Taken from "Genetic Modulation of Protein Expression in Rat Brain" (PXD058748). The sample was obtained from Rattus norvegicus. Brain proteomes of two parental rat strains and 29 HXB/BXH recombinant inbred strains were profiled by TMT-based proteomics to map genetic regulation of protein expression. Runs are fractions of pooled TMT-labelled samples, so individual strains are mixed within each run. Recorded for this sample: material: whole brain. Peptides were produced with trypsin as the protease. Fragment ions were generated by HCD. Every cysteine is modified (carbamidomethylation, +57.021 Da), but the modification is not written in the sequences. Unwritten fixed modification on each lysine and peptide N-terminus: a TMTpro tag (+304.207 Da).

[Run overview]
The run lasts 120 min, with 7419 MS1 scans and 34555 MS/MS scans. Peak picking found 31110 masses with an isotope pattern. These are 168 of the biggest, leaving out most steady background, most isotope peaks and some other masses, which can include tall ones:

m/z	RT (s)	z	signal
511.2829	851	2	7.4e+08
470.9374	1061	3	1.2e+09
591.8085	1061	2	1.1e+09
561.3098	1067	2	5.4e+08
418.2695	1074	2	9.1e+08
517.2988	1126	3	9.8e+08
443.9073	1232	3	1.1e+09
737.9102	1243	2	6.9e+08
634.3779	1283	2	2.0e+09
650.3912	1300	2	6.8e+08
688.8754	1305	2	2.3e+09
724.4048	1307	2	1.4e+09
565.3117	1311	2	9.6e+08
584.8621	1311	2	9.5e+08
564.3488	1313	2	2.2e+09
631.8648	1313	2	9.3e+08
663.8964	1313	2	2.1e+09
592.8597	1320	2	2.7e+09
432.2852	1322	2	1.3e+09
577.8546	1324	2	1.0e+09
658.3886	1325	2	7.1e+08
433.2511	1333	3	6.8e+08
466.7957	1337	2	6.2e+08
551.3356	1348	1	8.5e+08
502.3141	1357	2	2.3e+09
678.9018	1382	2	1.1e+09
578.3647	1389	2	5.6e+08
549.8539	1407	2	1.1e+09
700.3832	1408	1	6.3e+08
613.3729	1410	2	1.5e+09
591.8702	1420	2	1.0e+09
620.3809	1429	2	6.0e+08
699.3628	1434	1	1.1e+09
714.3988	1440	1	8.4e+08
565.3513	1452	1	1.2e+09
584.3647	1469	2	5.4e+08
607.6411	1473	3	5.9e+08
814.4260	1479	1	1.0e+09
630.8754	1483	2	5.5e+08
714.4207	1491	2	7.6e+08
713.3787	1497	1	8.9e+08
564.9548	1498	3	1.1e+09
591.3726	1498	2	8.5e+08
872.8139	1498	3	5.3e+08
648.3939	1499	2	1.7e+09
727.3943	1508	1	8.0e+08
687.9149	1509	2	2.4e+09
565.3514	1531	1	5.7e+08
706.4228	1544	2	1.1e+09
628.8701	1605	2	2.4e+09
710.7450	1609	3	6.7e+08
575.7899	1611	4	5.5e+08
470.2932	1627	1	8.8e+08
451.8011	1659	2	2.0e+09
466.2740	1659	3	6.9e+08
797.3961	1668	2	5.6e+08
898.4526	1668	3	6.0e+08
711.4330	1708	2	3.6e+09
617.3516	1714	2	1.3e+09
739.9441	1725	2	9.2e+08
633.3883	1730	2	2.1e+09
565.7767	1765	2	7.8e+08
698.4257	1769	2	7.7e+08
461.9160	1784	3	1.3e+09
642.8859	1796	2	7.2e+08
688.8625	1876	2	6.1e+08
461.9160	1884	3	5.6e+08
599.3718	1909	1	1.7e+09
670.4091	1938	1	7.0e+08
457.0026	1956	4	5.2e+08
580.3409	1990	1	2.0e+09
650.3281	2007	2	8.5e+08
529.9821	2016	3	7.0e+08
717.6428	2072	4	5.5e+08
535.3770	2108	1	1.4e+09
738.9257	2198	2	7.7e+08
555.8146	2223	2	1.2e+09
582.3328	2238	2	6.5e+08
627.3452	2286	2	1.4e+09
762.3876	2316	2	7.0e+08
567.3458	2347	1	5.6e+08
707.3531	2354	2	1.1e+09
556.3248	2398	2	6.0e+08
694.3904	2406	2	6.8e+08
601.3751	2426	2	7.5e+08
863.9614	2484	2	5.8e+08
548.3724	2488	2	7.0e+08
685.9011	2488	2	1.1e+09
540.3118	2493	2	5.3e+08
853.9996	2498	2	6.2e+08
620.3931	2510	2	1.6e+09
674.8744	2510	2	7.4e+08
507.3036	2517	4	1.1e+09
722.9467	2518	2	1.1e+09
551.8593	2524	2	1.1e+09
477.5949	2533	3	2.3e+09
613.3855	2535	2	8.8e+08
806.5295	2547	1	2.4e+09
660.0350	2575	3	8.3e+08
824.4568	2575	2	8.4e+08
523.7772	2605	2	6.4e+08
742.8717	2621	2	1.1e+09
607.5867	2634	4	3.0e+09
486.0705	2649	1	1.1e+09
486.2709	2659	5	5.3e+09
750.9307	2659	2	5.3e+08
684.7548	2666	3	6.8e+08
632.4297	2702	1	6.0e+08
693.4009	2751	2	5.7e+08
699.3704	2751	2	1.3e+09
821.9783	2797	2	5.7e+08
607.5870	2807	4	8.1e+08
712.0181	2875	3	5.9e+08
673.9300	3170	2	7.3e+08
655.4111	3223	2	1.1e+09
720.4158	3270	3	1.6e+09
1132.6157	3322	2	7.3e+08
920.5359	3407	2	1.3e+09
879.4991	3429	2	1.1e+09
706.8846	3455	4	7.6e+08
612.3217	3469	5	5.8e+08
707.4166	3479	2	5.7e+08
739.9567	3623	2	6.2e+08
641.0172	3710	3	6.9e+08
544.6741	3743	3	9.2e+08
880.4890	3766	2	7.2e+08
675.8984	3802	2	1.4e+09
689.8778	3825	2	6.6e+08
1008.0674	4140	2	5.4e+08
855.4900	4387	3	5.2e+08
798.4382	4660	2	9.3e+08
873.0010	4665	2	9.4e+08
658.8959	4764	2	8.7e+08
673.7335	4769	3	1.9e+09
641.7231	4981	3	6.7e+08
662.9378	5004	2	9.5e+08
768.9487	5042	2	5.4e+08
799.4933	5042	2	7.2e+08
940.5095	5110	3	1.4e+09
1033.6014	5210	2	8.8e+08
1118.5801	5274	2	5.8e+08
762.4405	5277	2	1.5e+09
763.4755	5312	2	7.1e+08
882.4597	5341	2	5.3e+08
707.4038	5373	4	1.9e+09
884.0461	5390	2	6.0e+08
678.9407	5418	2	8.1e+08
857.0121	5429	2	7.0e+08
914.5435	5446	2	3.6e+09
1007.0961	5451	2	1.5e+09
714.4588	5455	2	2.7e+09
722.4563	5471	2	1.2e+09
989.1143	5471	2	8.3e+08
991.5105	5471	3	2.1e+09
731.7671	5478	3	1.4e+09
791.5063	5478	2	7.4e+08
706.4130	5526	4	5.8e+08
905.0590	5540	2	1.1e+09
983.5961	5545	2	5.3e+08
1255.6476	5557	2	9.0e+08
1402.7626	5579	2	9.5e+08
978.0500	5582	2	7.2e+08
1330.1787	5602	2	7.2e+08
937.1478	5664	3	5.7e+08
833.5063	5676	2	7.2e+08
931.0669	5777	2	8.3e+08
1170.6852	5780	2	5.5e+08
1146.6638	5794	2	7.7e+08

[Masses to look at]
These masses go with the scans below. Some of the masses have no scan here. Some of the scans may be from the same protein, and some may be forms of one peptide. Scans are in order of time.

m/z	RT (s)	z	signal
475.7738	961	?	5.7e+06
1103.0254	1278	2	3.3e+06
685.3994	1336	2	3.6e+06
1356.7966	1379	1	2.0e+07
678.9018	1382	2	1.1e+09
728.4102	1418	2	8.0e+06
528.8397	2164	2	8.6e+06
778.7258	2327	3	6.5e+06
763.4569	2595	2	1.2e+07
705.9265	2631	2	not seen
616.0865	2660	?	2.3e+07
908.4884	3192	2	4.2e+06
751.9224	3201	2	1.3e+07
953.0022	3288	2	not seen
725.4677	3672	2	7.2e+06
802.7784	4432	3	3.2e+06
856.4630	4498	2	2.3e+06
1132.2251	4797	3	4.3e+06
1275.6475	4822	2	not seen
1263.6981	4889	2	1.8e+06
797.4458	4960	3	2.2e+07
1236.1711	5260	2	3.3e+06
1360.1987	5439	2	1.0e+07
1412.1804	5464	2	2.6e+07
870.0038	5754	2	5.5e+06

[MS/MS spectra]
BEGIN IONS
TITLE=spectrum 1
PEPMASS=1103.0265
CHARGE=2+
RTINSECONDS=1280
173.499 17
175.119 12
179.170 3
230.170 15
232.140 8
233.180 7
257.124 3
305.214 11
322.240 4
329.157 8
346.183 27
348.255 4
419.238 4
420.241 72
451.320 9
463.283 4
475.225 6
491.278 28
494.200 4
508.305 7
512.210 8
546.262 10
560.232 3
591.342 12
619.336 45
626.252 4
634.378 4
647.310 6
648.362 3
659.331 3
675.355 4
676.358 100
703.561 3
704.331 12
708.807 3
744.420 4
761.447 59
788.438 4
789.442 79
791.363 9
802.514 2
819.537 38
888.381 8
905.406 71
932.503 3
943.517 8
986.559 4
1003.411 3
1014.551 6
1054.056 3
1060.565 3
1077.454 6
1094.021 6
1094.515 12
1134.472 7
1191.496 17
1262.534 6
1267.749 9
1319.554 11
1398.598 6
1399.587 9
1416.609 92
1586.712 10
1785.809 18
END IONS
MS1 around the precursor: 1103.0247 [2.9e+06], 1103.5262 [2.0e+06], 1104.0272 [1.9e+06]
Ion assignments: 175.119 [y1 +R], 232.140 [y2 +G], 346.183 [y3 +N], 475.225 [y4 +E], 546.262 [y5 +A], 647.310 [y6 +T], 704.331 [y7 +G], 791.363 [y8 +S], 905.406 [y9 +N], 1077.454 [y11 +GD], 1134.472 [y12 +G], 1191.496 [y13 +G], 1262.534 [y14 +A], 1319.554 [y15 +G], 1416.609 [y16 +P], 708.807 [y16++], 1586.712 [y18 +GL], 1785.809 [y20 +AQ], 420.241 [b1 +D], 491.278 [b2 +A], 619.336 [b3 +Q], 676.358 [b4 +G], 789.442 [b5 +L], 943.517 [b7 +PG], 1014.551 [b8 +A], 329.157 [y3-NH3], 888.381 [y9-NH3], 1003.411 [y10-NH3], 1398.598 [y16-H2O], 1399.587 [y16-NH3], 659.331 [b4-NH3], 463.283 [a2], 591.342 [a3], 648.362 [a4], 761.447 [a5], 986.559 [a8], 1094.021 [parent-H2O++], 1094.515 [parent-NH3++], 257.124 [internal AQG], 305.214 [intact tag]
Candidate peptides:
1) DAQGLPGAGGGDNSGTAENGR: 99%

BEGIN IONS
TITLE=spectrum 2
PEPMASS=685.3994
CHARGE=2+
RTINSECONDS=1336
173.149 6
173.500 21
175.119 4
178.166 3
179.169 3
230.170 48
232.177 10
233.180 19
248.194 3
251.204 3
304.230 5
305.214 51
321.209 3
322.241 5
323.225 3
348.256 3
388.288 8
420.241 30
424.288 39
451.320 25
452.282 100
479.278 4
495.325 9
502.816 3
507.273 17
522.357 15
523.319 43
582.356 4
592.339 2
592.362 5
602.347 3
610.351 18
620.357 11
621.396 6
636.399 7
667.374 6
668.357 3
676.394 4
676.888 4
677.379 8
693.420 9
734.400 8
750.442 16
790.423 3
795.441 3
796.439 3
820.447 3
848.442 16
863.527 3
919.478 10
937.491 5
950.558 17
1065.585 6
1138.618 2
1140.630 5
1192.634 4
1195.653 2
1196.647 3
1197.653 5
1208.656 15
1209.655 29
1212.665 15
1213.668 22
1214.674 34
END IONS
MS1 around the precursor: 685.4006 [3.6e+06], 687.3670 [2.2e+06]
Ion assignments: 451.320 [y1 +K], 522.357 [y2 +A], 636.399 [y3 +N], 693.420 [y4 +G], 750.442 [y5 +G], 863.527 [y6 +L], 950.558 [y7 +S], 420.241 [b1 +D], 507.273 [b2 +S], 620.357 [b3 +L], 677.379 [b4 +G], 734.400 [b5 +G], 848.442 [b6 +N], 919.478 [b7 +A], 602.347 [b3-H2O], 479.278 [a2], 592.362 [a3], 820.447 [a6], 676.394 [parent-H2O++], 676.888 [parent-NH3++], 305.214 [intact tag]
Candidate peptides:
1) DSLGGNAK: 99%

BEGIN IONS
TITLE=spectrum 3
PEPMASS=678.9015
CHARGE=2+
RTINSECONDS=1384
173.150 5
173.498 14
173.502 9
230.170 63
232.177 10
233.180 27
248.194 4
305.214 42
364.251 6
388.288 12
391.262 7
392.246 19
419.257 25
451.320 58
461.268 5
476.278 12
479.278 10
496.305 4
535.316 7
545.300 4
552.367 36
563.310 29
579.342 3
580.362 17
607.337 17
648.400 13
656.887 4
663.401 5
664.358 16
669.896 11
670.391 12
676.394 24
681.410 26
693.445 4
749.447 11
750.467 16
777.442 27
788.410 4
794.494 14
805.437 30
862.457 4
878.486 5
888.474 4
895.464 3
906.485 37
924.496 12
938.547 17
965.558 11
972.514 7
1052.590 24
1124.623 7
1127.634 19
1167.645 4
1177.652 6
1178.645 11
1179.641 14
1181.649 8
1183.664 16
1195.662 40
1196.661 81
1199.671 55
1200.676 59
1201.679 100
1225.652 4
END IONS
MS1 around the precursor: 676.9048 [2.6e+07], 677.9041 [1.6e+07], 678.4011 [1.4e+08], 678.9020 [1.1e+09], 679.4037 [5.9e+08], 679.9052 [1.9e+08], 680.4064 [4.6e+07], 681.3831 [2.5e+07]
Ion assignments: 451.320 [y1 +K], 580.362 [y2 +E], 693.445 [y3 +L], 750.467 [y4 +G], 965.558 [y6 +SQ], 392.246 [b1 +S], 479.278 [b2 +S], 607.337 [b3 +Q], 664.358 [b4 +G], 777.442 [b5 +L], 906.485 [b6 +E], 461.268 [b2-H2O], 888.474 [b6-H2O], 364.251 [a1], 579.342 [a3], 749.447 [a5], 878.486 [a6], 669.896 [parent-H2O++], 670.391 [parent-NH3++], 305.214 [intact tag]
Candidate peptides:
1) SSQGLEK: 99%

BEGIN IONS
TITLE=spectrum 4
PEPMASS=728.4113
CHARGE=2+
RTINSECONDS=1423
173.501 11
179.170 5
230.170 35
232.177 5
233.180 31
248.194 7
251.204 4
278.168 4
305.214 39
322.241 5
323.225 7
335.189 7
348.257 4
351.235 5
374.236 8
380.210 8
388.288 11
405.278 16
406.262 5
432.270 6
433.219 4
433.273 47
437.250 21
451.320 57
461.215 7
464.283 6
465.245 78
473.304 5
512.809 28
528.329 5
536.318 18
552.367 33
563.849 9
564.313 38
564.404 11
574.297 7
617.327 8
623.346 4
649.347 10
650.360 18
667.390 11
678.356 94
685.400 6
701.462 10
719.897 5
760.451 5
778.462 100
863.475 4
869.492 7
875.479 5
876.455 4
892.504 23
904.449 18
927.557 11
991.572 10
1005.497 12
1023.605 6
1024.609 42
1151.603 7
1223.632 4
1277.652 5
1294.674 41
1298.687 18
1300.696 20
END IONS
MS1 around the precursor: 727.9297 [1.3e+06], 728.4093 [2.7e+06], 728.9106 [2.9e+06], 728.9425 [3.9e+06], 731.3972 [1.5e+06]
Ion assignments: 451.320 [y1 +K], 552.367 [y2 +T], 778.462 [y4 +PE], 892.504 [y5 +N], 991.572 [y6 +V], 465.245 [b1 +C], 564.313 [b2 +V], 678.356 [b3 +N], 904.449 [b5 +PE], 1005.497 [b6 +T], 760.451 [y4-H2O], 875.479 [y5-NH3], 437.250 [a1], 536.318 [a2], 650.360 [a3], 876.455 [a5], 719.897 [parent-NH3++], 305.214 [intact tag]
Candidate peptides:
1) CVNPETK: 99%

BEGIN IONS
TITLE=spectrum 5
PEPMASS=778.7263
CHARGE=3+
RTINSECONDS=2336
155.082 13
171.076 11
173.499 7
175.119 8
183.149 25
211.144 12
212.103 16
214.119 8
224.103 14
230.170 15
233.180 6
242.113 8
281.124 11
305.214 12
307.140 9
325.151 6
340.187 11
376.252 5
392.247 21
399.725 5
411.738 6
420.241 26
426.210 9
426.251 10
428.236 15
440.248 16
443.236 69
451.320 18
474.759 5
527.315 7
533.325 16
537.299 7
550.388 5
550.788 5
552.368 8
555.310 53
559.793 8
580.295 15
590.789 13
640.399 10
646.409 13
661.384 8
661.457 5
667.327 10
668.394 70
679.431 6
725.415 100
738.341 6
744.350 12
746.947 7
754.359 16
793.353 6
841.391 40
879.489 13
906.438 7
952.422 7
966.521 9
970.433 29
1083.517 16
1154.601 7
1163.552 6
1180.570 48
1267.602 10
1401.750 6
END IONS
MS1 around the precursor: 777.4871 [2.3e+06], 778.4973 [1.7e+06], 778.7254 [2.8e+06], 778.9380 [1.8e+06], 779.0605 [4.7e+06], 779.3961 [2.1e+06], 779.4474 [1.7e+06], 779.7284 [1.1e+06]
Ion assignments: 175.119 [y1 +R], 443.236 [y4 +PNG], 580.295 [y5 +H], 667.327 [y6 +S], 754.359 [y7 +S], 841.391 [y8 +S], 970.433 [y9 +E], 1083.517 [y10 +L], 1180.570 [y11 +P], 590.789 [y11++], 1267.602 [y12 +S], 392.247 [b1 +S], 555.310 [b2 +Y], 668.394 [b3 +L], 725.415 [b4 +G], 879.489 [b6 +PG], 966.521 [b7 +S], 1154.601 [b9 +TS], 426.210 [y4-NH3], 952.422 [y9-H2O], 1163.552 [y11-NH3], 537.299 [b2-H2O], 527.315 [a2], 640.399 [a3], 155.082 [internal GP], 183.149 [internal PL-CO], 211.144 [internal PL], 212.103 [internal PN], 224.103 [internal PGS-H2O], 242.113 [internal PGS], 340.187 [internal PLE], 305.214 [intact tag]
Candidate peptides:
1) SYLGPGSTSPLESSSHPNGR: 99%

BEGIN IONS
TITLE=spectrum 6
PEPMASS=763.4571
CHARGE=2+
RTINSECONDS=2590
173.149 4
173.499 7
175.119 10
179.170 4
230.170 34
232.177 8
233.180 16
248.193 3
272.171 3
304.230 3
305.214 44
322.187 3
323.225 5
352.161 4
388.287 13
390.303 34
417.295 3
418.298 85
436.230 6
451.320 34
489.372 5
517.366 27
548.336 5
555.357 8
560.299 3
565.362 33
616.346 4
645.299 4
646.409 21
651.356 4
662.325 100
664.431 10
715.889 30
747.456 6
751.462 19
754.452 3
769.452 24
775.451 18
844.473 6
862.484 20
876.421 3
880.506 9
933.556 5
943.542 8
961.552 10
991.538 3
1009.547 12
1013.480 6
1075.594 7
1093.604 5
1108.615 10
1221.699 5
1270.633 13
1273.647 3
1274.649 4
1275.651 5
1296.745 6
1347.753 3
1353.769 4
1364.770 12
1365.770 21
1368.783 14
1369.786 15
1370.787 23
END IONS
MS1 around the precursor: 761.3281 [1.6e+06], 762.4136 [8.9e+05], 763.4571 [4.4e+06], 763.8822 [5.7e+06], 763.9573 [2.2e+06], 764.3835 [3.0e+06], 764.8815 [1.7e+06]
Ion assignments: 451.320 [y1 +K], 565.362 [y2 +N], 664.431 [y3 +V], 751.462 [y4 +S], 880.506 [y5 +E], 1009.547 [y6 +E], 1108.615 [y7 +V], 418.298 [b1 +L], 517.366 [b2 +V], 646.409 [b3 +E], 775.451 [b4 +E], 862.484 [b5 +S], 961.552 [b6 +V], 1075.594 [b7 +N], 548.336 [y2-NH3], 991.538 [y6-H2O], 844.473 [b5-H2O], 943.542 [b6-H2O], 390.303 [a1], 489.372 [a2], 747.456 [a4], 933.556 [a6], 754.452 [parent-H2O++], 305.214 [intact tag]
Candidate peptides:
1) LVEESVNK: 99%

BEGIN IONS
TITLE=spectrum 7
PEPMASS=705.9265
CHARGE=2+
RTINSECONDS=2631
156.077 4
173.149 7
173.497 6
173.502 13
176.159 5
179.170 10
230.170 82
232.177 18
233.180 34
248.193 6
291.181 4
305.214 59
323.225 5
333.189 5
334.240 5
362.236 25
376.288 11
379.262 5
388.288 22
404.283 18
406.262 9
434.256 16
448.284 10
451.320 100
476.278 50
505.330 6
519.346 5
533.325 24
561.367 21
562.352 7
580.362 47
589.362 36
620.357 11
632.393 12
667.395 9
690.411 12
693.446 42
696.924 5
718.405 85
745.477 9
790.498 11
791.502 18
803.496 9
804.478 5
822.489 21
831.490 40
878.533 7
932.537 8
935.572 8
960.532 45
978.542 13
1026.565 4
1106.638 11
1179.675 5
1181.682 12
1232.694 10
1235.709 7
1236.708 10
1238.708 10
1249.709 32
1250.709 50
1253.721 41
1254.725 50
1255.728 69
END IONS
Ion assignments: 451.320 [y1 +K], 580.362 [y2 +E], 693.446 [y3 +L], 822.489 [y4 +E], 935.572 [y5 +L], 362.236 [b1 +G], 476.278 [b2 +N], 589.362 [b3 +L], 718.405 [b4 +E], 831.490 [b5 +L], 960.532 [b6 +E], 562.352 [y2-H2O], 804.478 [y4-H2O], 334.240 [a1], 448.284 [a2], 561.367 [a3], 690.411 [a4], 803.496 [a5], 932.537 [a6], 696.924 [parent-H2O++], 305.214 [intact tag]
Candidate peptides:
1) GNLELEK: 99%

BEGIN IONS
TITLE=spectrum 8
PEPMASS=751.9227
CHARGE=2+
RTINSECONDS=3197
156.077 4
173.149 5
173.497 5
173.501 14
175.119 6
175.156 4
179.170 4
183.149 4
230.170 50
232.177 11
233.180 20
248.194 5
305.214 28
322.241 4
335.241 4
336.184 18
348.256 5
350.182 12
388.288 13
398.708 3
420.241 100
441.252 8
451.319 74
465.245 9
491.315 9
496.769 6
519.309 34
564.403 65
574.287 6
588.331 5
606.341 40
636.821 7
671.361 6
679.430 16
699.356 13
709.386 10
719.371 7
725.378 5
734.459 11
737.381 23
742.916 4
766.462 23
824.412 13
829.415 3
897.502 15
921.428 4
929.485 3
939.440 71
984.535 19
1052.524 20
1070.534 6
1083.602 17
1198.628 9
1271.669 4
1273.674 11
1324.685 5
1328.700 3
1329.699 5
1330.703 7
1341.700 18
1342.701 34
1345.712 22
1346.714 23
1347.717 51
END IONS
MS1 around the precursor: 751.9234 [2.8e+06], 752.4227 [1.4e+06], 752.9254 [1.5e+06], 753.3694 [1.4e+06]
Ion assignments: 451.319 [y1 +K], 564.403 [y2 +L], 679.430 [y3 +D], 766.462 [y4 +S], 897.502 [y5 +M], 984.535 [y6 +S], 1083.602 [y7 +V], 420.241 [b1 +D], 519.309 [b2 +V], 606.341 [b3 +S], 737.381 [b4 +M], 824.412 [b5 +S], 939.440 [b6 +D], 1052.524 [b7 +L], 588.331 [b3-H2O], 719.371 [b4-H2O], 921.428 [b6-H2O], 491.315 [a2], 709.386 [a4], 742.916 [parent-H2O++], 305.214 [intact tag]
Candidate peptides:
1) DVSMSDLK: 99%

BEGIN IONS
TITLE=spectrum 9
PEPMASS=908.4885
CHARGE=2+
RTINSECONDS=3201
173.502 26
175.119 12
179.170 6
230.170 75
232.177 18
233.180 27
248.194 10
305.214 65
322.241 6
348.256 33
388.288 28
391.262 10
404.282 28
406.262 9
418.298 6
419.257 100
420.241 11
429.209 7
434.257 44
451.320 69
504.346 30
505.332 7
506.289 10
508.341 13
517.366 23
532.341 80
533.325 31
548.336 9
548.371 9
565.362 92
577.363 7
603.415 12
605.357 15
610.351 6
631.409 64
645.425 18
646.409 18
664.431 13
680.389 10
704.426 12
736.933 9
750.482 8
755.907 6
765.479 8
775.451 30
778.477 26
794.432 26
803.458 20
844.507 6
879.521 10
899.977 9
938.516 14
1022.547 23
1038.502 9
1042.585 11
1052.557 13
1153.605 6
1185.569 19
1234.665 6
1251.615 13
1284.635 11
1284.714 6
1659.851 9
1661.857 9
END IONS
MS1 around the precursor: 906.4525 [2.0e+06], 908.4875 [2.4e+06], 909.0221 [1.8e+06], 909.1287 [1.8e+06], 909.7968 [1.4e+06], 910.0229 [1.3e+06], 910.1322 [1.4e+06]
Ion assignments: 451.320 [y1 +K], 565.362 [y2 +N], 680.389 [y3 +D], 794.432 [y4 +N], 1038.502 [y6 +ED], 1185.569 [y7 +F], 1284.635 [y8 +V], 419.257 [b1 +N], 532.341 [b2 +L], 631.409 [b3 +V], 778.477 [b4 +F], 1022.547 [b6 +ED], 1251.615 [b8 +ND], 548.336 [y2-NH3], 391.262 [a1], 504.346 [a2], 603.415 [a3], 750.482 [a4], 899.977 [parent-NH3++], 305.214 [intact tag]
Candidate peptides:
1) NLVFEDNDNK: 99%
Probable second peptide in the scan: EVLEYNTVGGK, charge 2, m/z 909.02; its peaks: 508.341 [y2], 533.325 [b2], 646.409 [b3], 664.431 [y4], 765.479 [y5], 775.451 [b4], 879.521 [y6], 938.516 [b5], 1042.585 [y7], 1052.557 [b6], 1153.605 [b7], 1284.714 [y9]

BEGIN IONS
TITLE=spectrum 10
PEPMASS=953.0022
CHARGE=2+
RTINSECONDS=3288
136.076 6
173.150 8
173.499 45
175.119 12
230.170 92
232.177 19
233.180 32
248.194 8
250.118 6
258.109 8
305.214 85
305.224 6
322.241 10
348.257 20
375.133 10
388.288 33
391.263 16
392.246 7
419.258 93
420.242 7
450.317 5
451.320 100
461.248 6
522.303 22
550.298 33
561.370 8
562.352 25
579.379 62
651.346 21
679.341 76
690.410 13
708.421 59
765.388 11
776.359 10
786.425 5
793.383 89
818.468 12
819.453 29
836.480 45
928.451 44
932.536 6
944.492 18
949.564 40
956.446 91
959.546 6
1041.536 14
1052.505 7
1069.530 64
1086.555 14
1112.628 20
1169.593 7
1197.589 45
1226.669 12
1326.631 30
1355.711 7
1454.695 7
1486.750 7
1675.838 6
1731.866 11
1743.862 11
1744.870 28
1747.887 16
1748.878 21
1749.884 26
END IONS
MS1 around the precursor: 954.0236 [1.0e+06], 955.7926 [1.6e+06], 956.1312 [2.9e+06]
Ion assignments: 451.320 [y1 +K], 579.379 [y2 +Q], 708.421 [y3 +E], 836.480 [y4 +Q], 949.564 [y5 +L], 1112.628 [y6 +Y], 1226.669 [y7 +N], 1355.711 [y8 +E], 1486.750 [y9 +M], 419.258 [b1 +N], 550.298 [b2 +M], 679.341 [b3 +E], 793.383 [b4 +N], 956.446 [b5 +Y], 1069.530 [b6 +L], 1197.589 [b7 +Q], 1326.631 [b8 +E], 1454.695 [b9 +Q], 561.370 [y2-H2O], 562.352 [y2-NH3], 690.410 [y3-H2O], 818.468 [y4-H2O], 819.453 [y4-NH3], 932.536 [y5-NH3], 776.359 [b4-NH3], 1052.505 [b6-NH3], 391.263 [a1], 522.303 [a2], 651.346 [a3], 765.388 [a4], 928.451 [a5], 1041.536 [a6], 1169.593 [a7], 944.492 [parent-NH3++], 258.109 [internal QE], 375.133 [internal MEN], 136.076 [imm(Y)], 305.214 [intact tag]
Candidate peptides:
1) NMENYLQEQK: 99%

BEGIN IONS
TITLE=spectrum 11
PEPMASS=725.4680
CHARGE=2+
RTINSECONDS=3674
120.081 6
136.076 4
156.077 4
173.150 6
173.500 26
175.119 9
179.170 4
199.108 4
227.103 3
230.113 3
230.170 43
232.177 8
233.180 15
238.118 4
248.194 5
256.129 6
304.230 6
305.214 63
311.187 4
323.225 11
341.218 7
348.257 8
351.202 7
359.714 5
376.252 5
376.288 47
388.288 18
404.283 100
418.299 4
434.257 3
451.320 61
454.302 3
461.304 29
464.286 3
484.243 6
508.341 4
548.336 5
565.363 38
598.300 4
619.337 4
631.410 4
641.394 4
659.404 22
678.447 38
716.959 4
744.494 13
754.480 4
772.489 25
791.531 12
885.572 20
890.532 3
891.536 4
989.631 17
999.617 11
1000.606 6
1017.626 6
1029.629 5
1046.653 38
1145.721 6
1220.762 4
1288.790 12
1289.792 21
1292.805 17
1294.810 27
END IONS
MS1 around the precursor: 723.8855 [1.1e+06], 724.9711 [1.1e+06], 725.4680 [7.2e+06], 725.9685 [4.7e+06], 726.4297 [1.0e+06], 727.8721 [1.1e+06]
Ion assignments: 451.320 [y1 +K], 565.363 [y2 +N], 678.447 [y3 +L], 791.531 [y4 +I], 989.631 [y6 +PT], 1046.653 [y7 +G], 404.283 [b1 +V], 461.304 [b2 +G], 659.404 [b4 +PT], 772.489 [b5 +I], 885.572 [b6 +L], 999.617 [b7 +N], 548.336 [y2-NH3], 1029.629 [y7-NH3], 641.394 [b4-H2O], 754.480 [b5-H2O], 376.288 [a1], 631.410 [a4], 744.494 [a5], 716.959 [parent-NH3++], 199.108 [internal PT], 238.118 [internal GPT-H2O], 256.129 [internal GPT], 341.218 [internal ILN], 305.214 [intact tag]
Candidate peptides:
1) VGPTILNK: 99%

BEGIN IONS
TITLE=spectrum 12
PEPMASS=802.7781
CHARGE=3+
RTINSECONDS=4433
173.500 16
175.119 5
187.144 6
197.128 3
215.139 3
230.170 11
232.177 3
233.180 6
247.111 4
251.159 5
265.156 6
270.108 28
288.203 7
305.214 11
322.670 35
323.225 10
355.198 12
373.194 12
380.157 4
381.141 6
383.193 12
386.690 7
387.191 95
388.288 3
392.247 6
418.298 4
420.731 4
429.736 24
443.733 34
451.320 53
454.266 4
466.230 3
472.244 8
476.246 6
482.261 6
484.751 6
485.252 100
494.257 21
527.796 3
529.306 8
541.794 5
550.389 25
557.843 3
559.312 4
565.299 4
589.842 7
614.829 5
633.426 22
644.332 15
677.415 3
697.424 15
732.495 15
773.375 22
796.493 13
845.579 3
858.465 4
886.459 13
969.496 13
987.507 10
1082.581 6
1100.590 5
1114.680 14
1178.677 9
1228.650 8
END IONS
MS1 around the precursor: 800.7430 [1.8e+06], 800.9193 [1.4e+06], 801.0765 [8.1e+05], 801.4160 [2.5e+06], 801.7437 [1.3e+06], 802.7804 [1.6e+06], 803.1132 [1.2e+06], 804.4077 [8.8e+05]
Ion assignments: 451.320 [y1 +K], 550.389 [y2 +V], 697.424 [y3 +M(+15.99)], 796.493 [y4 +V], 1178.677 [y8], 589.842 [y8++], 392.247 [b1 +S], 529.306 [b2 +H], 265.156 [b2++], 644.332 [b3 +D], 322.670 [b3++], 773.375 [b4 +E], 387.191 [b4++], 886.459 [b5 +I], 443.733 [b5++], 987.507 [b6 +T], 494.257 [b6++], 1100.590 [b7 +I], 1228.650 [b8 +Q], 614.829 [b8++], 633.426 [y3-CH4SO], 732.495 [y4-CH4SO], 845.579 [y5-CH4SO], 1114.680 [y8-CH4SO], 557.843 [y8-CH4SO++], 969.496 [b6-H2O], 485.252 [b6-H2O++], 1082.581 [b7-H2O], 541.794 [b7-H2O++], 858.465 [a5], 187.144 [internal IT-CO], 197.128 [internal IT-H2O], 215.139 [internal IT], 247.111 [internal VM(+15.99)], 270.108 [internal PGD], 383.193 [internal PGDI], 482.261 [internal PGDIV], 305.214 [intact tag]
Candidate peptides:
1) SHDEITIQPGDIVM(+15.99)VK: 99%

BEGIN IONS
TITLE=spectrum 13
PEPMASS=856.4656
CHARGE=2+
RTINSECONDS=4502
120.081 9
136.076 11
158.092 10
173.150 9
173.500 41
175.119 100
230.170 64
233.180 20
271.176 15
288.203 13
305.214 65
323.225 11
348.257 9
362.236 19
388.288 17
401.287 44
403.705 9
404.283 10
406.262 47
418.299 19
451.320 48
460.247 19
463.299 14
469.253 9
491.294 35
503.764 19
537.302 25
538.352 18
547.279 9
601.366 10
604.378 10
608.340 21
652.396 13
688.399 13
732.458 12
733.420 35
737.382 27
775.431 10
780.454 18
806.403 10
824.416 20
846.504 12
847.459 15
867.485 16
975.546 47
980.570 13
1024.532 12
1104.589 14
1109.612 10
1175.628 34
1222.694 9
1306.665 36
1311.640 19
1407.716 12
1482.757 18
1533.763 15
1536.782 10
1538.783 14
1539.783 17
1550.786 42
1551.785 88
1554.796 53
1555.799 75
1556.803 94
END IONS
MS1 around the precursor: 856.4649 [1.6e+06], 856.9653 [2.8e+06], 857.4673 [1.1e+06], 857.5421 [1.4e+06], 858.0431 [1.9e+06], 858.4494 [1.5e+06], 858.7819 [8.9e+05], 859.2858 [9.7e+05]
Ion assignments: 175.119 [y1 +R], 288.203 [y2 +L], 401.287 [y3 +L], 601.366 [y5 +AE], 688.399 [y6 +S], 775.431 [y7 +S], 975.546 [y9 +SL], 1104.589 [y10 +E], 1175.628 [y11 +A], 1306.665 [y12 +M], 406.262 [b1 +T], 537.302 [b2 +M], 608.340 [b3 +A], 737.382 [b4 +E], 824.416 [b5 +S], 1024.532 [b7 +LS], 1311.640 [b10 +SAE], 158.092 [y1-NH3], 271.176 [y2-NH3], 806.403 [b5-H2O], 847.459 [parent-H2O++], 305.214 [intact tag]
Candidate peptides:
1) TMAESLSSAELLR: 99%
Probable second peptide in the scan: WLELSGANSK, charge 2, m/z 856.99; its peaks: 451.320 [y1], 538.352 [y2], 604.378 [b2], 652.396 [y3], 733.420 [b3], 780.454 [y5], 846.504 [b4], 867.485 [y6], 980.570 [y7], 1109.612 [y8], 1222.694 [y9]

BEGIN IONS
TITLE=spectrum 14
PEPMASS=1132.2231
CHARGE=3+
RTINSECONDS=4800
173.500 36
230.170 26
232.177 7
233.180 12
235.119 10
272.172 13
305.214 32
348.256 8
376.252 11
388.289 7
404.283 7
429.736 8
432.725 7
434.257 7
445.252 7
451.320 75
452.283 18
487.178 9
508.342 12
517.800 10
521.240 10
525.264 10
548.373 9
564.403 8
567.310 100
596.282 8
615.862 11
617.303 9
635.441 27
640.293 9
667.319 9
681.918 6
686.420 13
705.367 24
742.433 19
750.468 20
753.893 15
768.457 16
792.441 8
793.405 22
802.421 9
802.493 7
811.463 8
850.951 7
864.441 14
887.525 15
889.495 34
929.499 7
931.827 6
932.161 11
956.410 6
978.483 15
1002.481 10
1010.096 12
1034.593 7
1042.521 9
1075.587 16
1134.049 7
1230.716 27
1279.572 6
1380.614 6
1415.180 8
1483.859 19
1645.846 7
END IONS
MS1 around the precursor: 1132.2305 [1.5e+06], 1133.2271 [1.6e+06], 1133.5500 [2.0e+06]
Ion assignments: 451.320 [y1 +K], 564.403 [y2 +L], 635.441 [y3 +A], 750.468 [y4 +D], 887.525 [y5 +H], 1034.593 [y6 +F], 517.800 [y6++], 1230.716 [y8 +PV], 615.862 [y8++], 1483.859 [y11 +PGV], 742.433 [y11++], 452.283 [b1 +F], 567.310 [b2 +D], 793.405 [b4 +PE], 864.441 [b5 +A], 978.483 [b6 +N], 1279.572 [b9 +ADD], 956.410 [b14++], 1380.614 [b22++], 235.119 [internal HP], 596.282 [internal PVFHD], 667.319 [internal PVFHDA], 305.214 [intact tag]
Candidate peptides:
1) FDPEANADDACTYHPGVPVFHDALK: 99%

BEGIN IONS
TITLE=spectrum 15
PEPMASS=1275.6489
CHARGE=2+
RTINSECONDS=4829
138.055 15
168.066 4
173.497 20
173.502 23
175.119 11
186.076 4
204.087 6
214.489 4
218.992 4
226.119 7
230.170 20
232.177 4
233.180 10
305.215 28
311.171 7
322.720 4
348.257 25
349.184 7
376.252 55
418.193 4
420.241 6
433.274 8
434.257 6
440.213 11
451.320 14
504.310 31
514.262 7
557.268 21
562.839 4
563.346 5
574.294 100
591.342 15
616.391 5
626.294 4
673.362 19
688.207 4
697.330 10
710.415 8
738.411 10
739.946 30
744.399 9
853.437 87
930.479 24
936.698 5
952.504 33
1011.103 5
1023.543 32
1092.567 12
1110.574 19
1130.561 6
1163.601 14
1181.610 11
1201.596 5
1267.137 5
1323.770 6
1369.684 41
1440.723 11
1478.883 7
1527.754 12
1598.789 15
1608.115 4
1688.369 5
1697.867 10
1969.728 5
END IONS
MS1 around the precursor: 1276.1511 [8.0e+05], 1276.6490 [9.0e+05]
Ion assignments: 175.119 [y1 +R], 349.184 [y3 +SS], 574.294 [y5 +PQ], 673.362 [y6 +V], 744.399 [y7 +A], 930.479 [y8 +W], 1130.561 [y10 +AE], 1201.596 [y11 +A], 1369.684 [y13 +PA], 1440.723 [y14 +A], 1527.754 [y15 +S], 1598.789 [y16 +A], 1697.867 [y17 +V], 376.252 [b1 +A], 504.310 [b2 +Q], 591.342 [b3 +S], 738.411 [b4 +F], 853.437 [b5 +D], 952.504 [b6 +V], 1023.543 [b7 +A], 1110.574 [b8 +S], 1181.610 [b9 +A], 557.268 [y5-NH3], 1092.567 [b8-H2O], 1163.601 [b9-H2O], 348.257 [a1], 563.346 [a3], 710.415 [a4], 1267.137 [parent-NH3++], 226.119 [internal PQ], 311.171 [internal APAA], 440.213 [internal PAAAE], 626.294 [internal PAAAEW], 305.215 [intact tag]
Candidate peptides:
1) AQSFDVASAPAAAEWAVPQSSR: 99%

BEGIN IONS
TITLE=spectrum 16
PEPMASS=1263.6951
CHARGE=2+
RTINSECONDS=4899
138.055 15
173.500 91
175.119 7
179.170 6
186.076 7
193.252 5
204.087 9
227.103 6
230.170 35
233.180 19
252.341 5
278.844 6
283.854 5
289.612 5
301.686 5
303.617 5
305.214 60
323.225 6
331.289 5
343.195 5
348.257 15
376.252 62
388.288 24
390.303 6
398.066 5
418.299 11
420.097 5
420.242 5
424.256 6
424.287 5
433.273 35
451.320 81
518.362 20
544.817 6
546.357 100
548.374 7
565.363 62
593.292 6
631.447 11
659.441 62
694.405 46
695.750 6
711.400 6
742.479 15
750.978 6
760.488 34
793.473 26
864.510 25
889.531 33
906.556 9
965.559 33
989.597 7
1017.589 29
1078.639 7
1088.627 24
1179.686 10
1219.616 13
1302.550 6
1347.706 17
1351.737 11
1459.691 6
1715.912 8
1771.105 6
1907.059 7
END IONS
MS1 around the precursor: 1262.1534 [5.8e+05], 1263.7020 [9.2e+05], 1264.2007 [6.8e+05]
Ion assignments: 451.320 [y1 +K], 565.363 [y2 +N], 694.405 [y3 +E], 793.473 [y4 +V], 864.510 [y5 +A], 965.559 [y6 +T], 1078.639 [y7 +L], 1179.686 [y8 +T], 1351.737 [y10 +GD], 376.252 [b1 +A], 433.273 [b2 +G], 546.357 [b3 +L], 659.441 [b4 +L], 760.488 [b5 +T], 889.531 [b6 +E], 1017.589 [b7 +Q], 1088.627 [b8 +A], 1347.706 [b11 +SGD], 742.479 [b5-H2O], 1715.912 [b15-H2O], 348.257 [a1], 518.362 [a3], 631.447 [a4], 989.597 [a7], 305.214 [intact tag]
Candidate peptides:
1) AGLLTEQASGDTLTAVENK: 99%

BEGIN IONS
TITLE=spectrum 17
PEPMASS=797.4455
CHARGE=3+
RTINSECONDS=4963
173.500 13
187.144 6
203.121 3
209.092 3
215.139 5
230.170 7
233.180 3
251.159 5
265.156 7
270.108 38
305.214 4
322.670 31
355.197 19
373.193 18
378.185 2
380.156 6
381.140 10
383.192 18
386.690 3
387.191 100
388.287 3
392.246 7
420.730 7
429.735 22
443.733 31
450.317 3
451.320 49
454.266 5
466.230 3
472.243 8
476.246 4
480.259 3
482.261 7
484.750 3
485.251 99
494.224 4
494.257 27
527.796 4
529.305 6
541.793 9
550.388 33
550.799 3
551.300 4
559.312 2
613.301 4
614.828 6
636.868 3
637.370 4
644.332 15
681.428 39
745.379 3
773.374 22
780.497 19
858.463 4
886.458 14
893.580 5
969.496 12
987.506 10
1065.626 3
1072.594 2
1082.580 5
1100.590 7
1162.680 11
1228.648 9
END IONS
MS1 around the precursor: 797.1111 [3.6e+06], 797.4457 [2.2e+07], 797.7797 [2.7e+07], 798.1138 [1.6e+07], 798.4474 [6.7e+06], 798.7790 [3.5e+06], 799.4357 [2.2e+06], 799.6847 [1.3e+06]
Compared with scan 12, the neutral mass is about 16.00 Da lighter. Recurring here: scan 12's b5++, b6, b6++, b7, b8, b8++, y1 and y2. Shifted by that mass: that scan's y3 to 681.428, y4 to 780.497, y8 to 1162.680.
Ion assignments: 451.320 [y1 +K], 550.388 [y2 +V], 681.428 [y3 +M], 780.497 [y4 +V], 893.580 [y5 +I], 1065.626 [y7 +GD], 1162.680 [y8 +P], 392.246 [b1 +S], 529.305 [b2 +H], 265.156 [b2++], 644.332 [b3 +D], 322.670 [b3++], 773.374 [b4 +E], 387.191 [b4++], 886.458 [b5 +I], 443.733 [b5++], 987.506 [b6 +T], 494.257 [b6++], 1100.590 [b7 +I], 550.799 [b7++], 1228.648 [b8 +Q], 614.828 [b8++], 636.868 [y9-H2O++], 378.185 [b4-H2O++], 969.496 [b6-H2O], 485.251 [b6-H2O++], 1082.580 [b7-H2O], 541.793 [b7-H2O++], 745.379 [a4], 858.463 [a5], 1072.594 [a7], 187.144 [internal IT-CO], 215.139 [internal IT], 270.108 [internal PGD], 383.192 [internal PGDI], 482.261 [internal PGDIV], 613.301 [internal PGDIVM], 305.214 [intact tag], 551.300 [b7++ M+1], 637.370 [y9-H2O++ M+1]
Candidate peptides:
1) SHDEITIQPGDIVMVK: 99%

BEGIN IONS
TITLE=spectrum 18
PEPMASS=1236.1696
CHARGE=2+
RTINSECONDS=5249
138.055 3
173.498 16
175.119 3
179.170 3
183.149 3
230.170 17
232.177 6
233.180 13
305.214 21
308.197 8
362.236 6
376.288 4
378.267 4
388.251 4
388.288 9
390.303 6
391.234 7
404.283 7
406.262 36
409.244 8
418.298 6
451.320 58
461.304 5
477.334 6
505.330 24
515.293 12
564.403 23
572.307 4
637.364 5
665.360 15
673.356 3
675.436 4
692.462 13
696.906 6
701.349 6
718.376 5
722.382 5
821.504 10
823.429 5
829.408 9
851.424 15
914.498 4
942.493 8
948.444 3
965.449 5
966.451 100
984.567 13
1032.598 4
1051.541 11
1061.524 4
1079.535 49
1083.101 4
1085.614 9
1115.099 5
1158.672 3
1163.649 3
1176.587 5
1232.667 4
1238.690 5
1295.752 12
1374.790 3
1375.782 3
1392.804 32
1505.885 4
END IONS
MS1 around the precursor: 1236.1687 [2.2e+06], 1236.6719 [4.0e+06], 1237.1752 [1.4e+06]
Ion assignments: 451.320 [y1 +K], 564.403 [y2 +L], 692.462 [y3 +Q], 821.504 [y4 +E], 984.567 [y5 +Y], 1085.614 [y6 +T], 1295.752 [y8 +PL], 1392.804 [y9 +P], 696.906 [y9++], 1505.885 [y10 +L], 406.262 [b1 +T], 505.330 [b2 +V], 665.360 [b3 +C], 722.382 [b4 +G], 851.424 [b5 +E], 966.451 [b6 +D], 1079.535 [b7 +L], 1176.587 [b8 +P], 675.436 [y3-NH3], 1374.790 [y9-H2O], 1375.782 [y9-NH3], 948.444 [b6-H2O], 1061.524 [b7-H2O], 378.267 [a1], 477.334 [a2], 637.364 [a3], 823.429 [a5], 1051.541 [a7], 308.197 [internal LPP], 409.244 [internal PPLT], 572.307 [internal PPLTY], 701.349 [internal PPLTYE], 305.214 [intact tag]
Candidate peptides:
1) TVCGEDLPPLTYEQLK: 99%

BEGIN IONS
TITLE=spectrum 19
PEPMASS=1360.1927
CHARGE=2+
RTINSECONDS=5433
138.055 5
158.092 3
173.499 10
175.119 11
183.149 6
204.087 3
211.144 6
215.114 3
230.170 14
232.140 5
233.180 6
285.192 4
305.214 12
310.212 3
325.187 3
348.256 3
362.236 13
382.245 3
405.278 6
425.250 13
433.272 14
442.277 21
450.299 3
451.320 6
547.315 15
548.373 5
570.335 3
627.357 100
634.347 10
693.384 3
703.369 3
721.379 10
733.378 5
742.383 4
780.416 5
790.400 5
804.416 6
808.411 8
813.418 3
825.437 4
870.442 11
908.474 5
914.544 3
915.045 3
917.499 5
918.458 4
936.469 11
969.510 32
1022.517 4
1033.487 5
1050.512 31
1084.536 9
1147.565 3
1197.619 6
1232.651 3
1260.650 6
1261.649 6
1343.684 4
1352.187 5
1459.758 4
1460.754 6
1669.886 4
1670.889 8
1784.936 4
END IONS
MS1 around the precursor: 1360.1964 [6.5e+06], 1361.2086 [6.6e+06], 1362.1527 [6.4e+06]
Ion assignments: 175.119 [y1 +R], 232.140 [y2 +G], 442.277 [y4 +PL], 570.335 [y5 +Q], 627.357 [y6 +G], 742.383 [y7 +D], 813.418 [y8 +A], 870.442 [y9 +G], 969.510 [y10 +V], 1084.536 [y11 +D], 1197.619 [y12 +L], 1459.758 [y14 +VY], 1669.886 [y16 +PL], 362.236 [b1 +G], 433.272 [b2 +A], 547.315 [b3 +N], 634.347 [b4 +S], 721.379 [b5 +S], 808.411 [b6 +S], 936.469 [b7 +Q], 1050.512 [b8 +N], 1147.565 [b9 +P], 1260.650 [b10 +L], 158.092 [y1-NH3], 215.114 [y2-NH3], 425.250 [y4-NH3], 703.369 [b5-H2O], 790.400 [b6-H2O], 918.458 [b7-H2O], 1033.487 [b8-NH3], 405.278 [a2], 693.384 [a5], 780.416 [a6], 908.474 [a7], 1022.517 [a8], 1232.651 [a10], 183.149 [internal PL-CO], 211.144 [internal PL], 310.212 [internal PLV], 325.187 [internal NPL], 305.214 [intact tag], 1261.649 [b10 M+1], 1460.754 [y14 M+1]
Candidate peptides:
1) GANSSSQNPLVYLDVGADGQPLGR: 90%

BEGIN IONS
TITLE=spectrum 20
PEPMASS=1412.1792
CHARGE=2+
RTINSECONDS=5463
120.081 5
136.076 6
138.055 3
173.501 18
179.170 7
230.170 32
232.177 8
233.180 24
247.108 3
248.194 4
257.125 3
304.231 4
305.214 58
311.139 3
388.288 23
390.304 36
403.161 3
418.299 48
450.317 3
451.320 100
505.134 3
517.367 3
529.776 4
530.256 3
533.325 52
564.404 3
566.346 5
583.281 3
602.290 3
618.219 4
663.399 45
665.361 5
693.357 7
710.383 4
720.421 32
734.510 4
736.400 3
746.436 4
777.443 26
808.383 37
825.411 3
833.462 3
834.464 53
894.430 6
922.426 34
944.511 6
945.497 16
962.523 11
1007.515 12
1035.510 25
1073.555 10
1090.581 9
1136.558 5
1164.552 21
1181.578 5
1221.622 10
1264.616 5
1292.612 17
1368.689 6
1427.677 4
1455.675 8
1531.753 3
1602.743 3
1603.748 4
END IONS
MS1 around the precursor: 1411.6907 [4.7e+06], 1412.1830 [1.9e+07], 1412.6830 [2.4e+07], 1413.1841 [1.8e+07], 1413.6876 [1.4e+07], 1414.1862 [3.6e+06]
Ion assignments: 451.320 [y1 +K], 566.346 [y2 +D], 663.399 [y3 +P], 720.421 [y4 +G], 777.443 [y5 +G], 834.464 [y6 +G], 962.523 [y7 +Q], 1090.581 [y8 +Q], 1221.622 [y9 +M], 1368.689 [y10 +F], 1531.753 [y11 +Y], 418.299 [b1 +I], 533.325 [b2 +D], 693.357 [b3 +C], 808.383 [b4 +D], 922.426 [b5 +N], 1035.510 [b6 +L], 1164.552 [b7 +E], 1292.612 [b8 +Q], 1455.675 [b9 +Y], 1602.743 [b10 +F], 944.511 [y7-H2O], 945.497 [y7-NH3], 1073.555 [y8-NH3], 390.304 [a1], 665.361 [a3], 894.430 [a5], 1007.515 [a6], 1136.558 [a7], 1264.616 [a8], 1427.677 [a9], 257.125 [internal QQ], 311.139 [internal YF], 505.134 [internal DCDN], 120.081 [imm(F)], 136.076 [imm(Y)], 305.214 [intact tag], 1603.748 [b10 M+1]
Candidate peptides:
1) IDCDNLEQYFMQQGGGPDK: 99%

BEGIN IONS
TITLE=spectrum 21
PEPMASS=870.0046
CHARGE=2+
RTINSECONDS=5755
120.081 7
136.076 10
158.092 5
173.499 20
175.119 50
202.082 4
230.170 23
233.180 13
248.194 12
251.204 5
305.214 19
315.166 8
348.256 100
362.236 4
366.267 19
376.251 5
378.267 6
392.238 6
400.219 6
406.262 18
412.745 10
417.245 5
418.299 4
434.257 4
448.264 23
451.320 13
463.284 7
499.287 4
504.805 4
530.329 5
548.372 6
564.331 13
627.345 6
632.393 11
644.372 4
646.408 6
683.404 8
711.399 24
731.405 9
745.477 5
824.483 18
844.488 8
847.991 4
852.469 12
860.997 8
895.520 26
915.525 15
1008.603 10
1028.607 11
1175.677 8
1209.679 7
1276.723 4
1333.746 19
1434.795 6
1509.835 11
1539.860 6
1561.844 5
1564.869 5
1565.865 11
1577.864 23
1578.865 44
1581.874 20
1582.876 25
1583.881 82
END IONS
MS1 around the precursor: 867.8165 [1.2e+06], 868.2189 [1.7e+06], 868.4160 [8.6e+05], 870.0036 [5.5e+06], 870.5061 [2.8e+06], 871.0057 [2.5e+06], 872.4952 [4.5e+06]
Ion assignments: 175.119 [y1 +R], 417.245 [y3 +LE], 530.329 [y4 +I], 644.372 [y5 +N], 731.405 [y6 +S], 844.488 [y7 +L], 915.525 [y8 +A], 1028.607 [y9 +I], 1175.677 [y10 +F], 1276.723 [y11 +T], 1333.746 [y12 +G], 406.262 [b1 +T], 463.284 [b2 +G], 564.331 [b3 +T], 711.399 [b4 +F], 824.483 [b5 +I], 895.520 [b6 +A], 1008.603 [b7 +L], 1209.679 [b9 +SN], 158.092 [y1-NH3], 400.219 [y3-NH3], 627.345 [y5-NH3], 378.267 [a1], 683.404 [a4], 860.997 [parent-H2O++], 315.166 [internal LSN], 120.081 [imm(F)], 305.214 [intact tag]
Candidate peptides:
1) TGTFIALSNILER: 99%

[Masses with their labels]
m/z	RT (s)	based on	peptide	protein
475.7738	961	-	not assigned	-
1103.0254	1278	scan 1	DAQGLPGAGGGDNSGTAENGR	R3hdm2
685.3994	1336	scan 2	DSLGGNAK	Kif3c (or a close relative)
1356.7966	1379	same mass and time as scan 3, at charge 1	SSQGLEK	Ogdhl
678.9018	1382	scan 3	SSQGLEK	Ogdhl
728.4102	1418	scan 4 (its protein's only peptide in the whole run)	CVNPETK	Sbds (rests on one peptide)
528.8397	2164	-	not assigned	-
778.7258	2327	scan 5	SYLGPGSTSPLESSSHPNGR	Slc6a17
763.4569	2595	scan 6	LVEESVNK	R3hdm2
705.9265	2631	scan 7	GNLELEK	Itsn1
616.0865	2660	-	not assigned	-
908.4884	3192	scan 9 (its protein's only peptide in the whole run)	NLVFEDNDNK	Pkp2 (rests on one peptide)
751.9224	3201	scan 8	DVSMSDLK	Exoc6b
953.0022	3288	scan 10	NMENYLQEQK	Kif3c
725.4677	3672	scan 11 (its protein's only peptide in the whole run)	VGPTILNK	Flcn (rests on one peptide)
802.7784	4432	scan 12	SHDEITIQPGDIVM(+15.99)VK	a variant or close relative of Itsn1
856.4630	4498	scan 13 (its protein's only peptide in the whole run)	TMAESLSSAELLR	Cyfip1 (rests on one peptide)
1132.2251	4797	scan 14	FDPEANADDACTYHPGVPVFHDALK	Chordc1
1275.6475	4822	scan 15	AQSFDVASAPAAAEWAVPQSSR	Itsn1
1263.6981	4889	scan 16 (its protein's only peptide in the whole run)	AGLLTEQASGDTLTAVENK	Vps33b (rests on one peptide)
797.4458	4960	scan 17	SHDEITIQPGDIVMVK	a variant or close relative of Itsn1
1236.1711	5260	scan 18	TVCGEDLPPLTYEQLK	Cyp51a1
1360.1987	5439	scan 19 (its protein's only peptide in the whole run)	GANSSSQNPLVYLDVGADGQPLGR	Ppif (rests on one peptide)
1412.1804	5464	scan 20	IDCDNLEQYFMQQGGGPDK	Ddx1
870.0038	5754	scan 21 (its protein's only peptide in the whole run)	TGTFIALSNILER	Ptpre (rests on one peptide)

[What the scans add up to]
- Scans 1 and 6: 2 peptides of R3H domain containing 2 (R3hdm2, A0A0G2K4E8). These scans cover residues 21-28 and 971-991 of its 1045 residues.
- Scans 2 and 10: 2 peptides of Kinesin-like protein KIF3C (Kif3c, O55165). These scans cover residues 330-337 and 458-467 of its 796 residues. 1 of the peptides could also come from a close relative.
- Scans 7, 12, 15 and 17: 3 peptides of Intersectin-1 (Itsn1, Q9WVE9) or of its close relatives.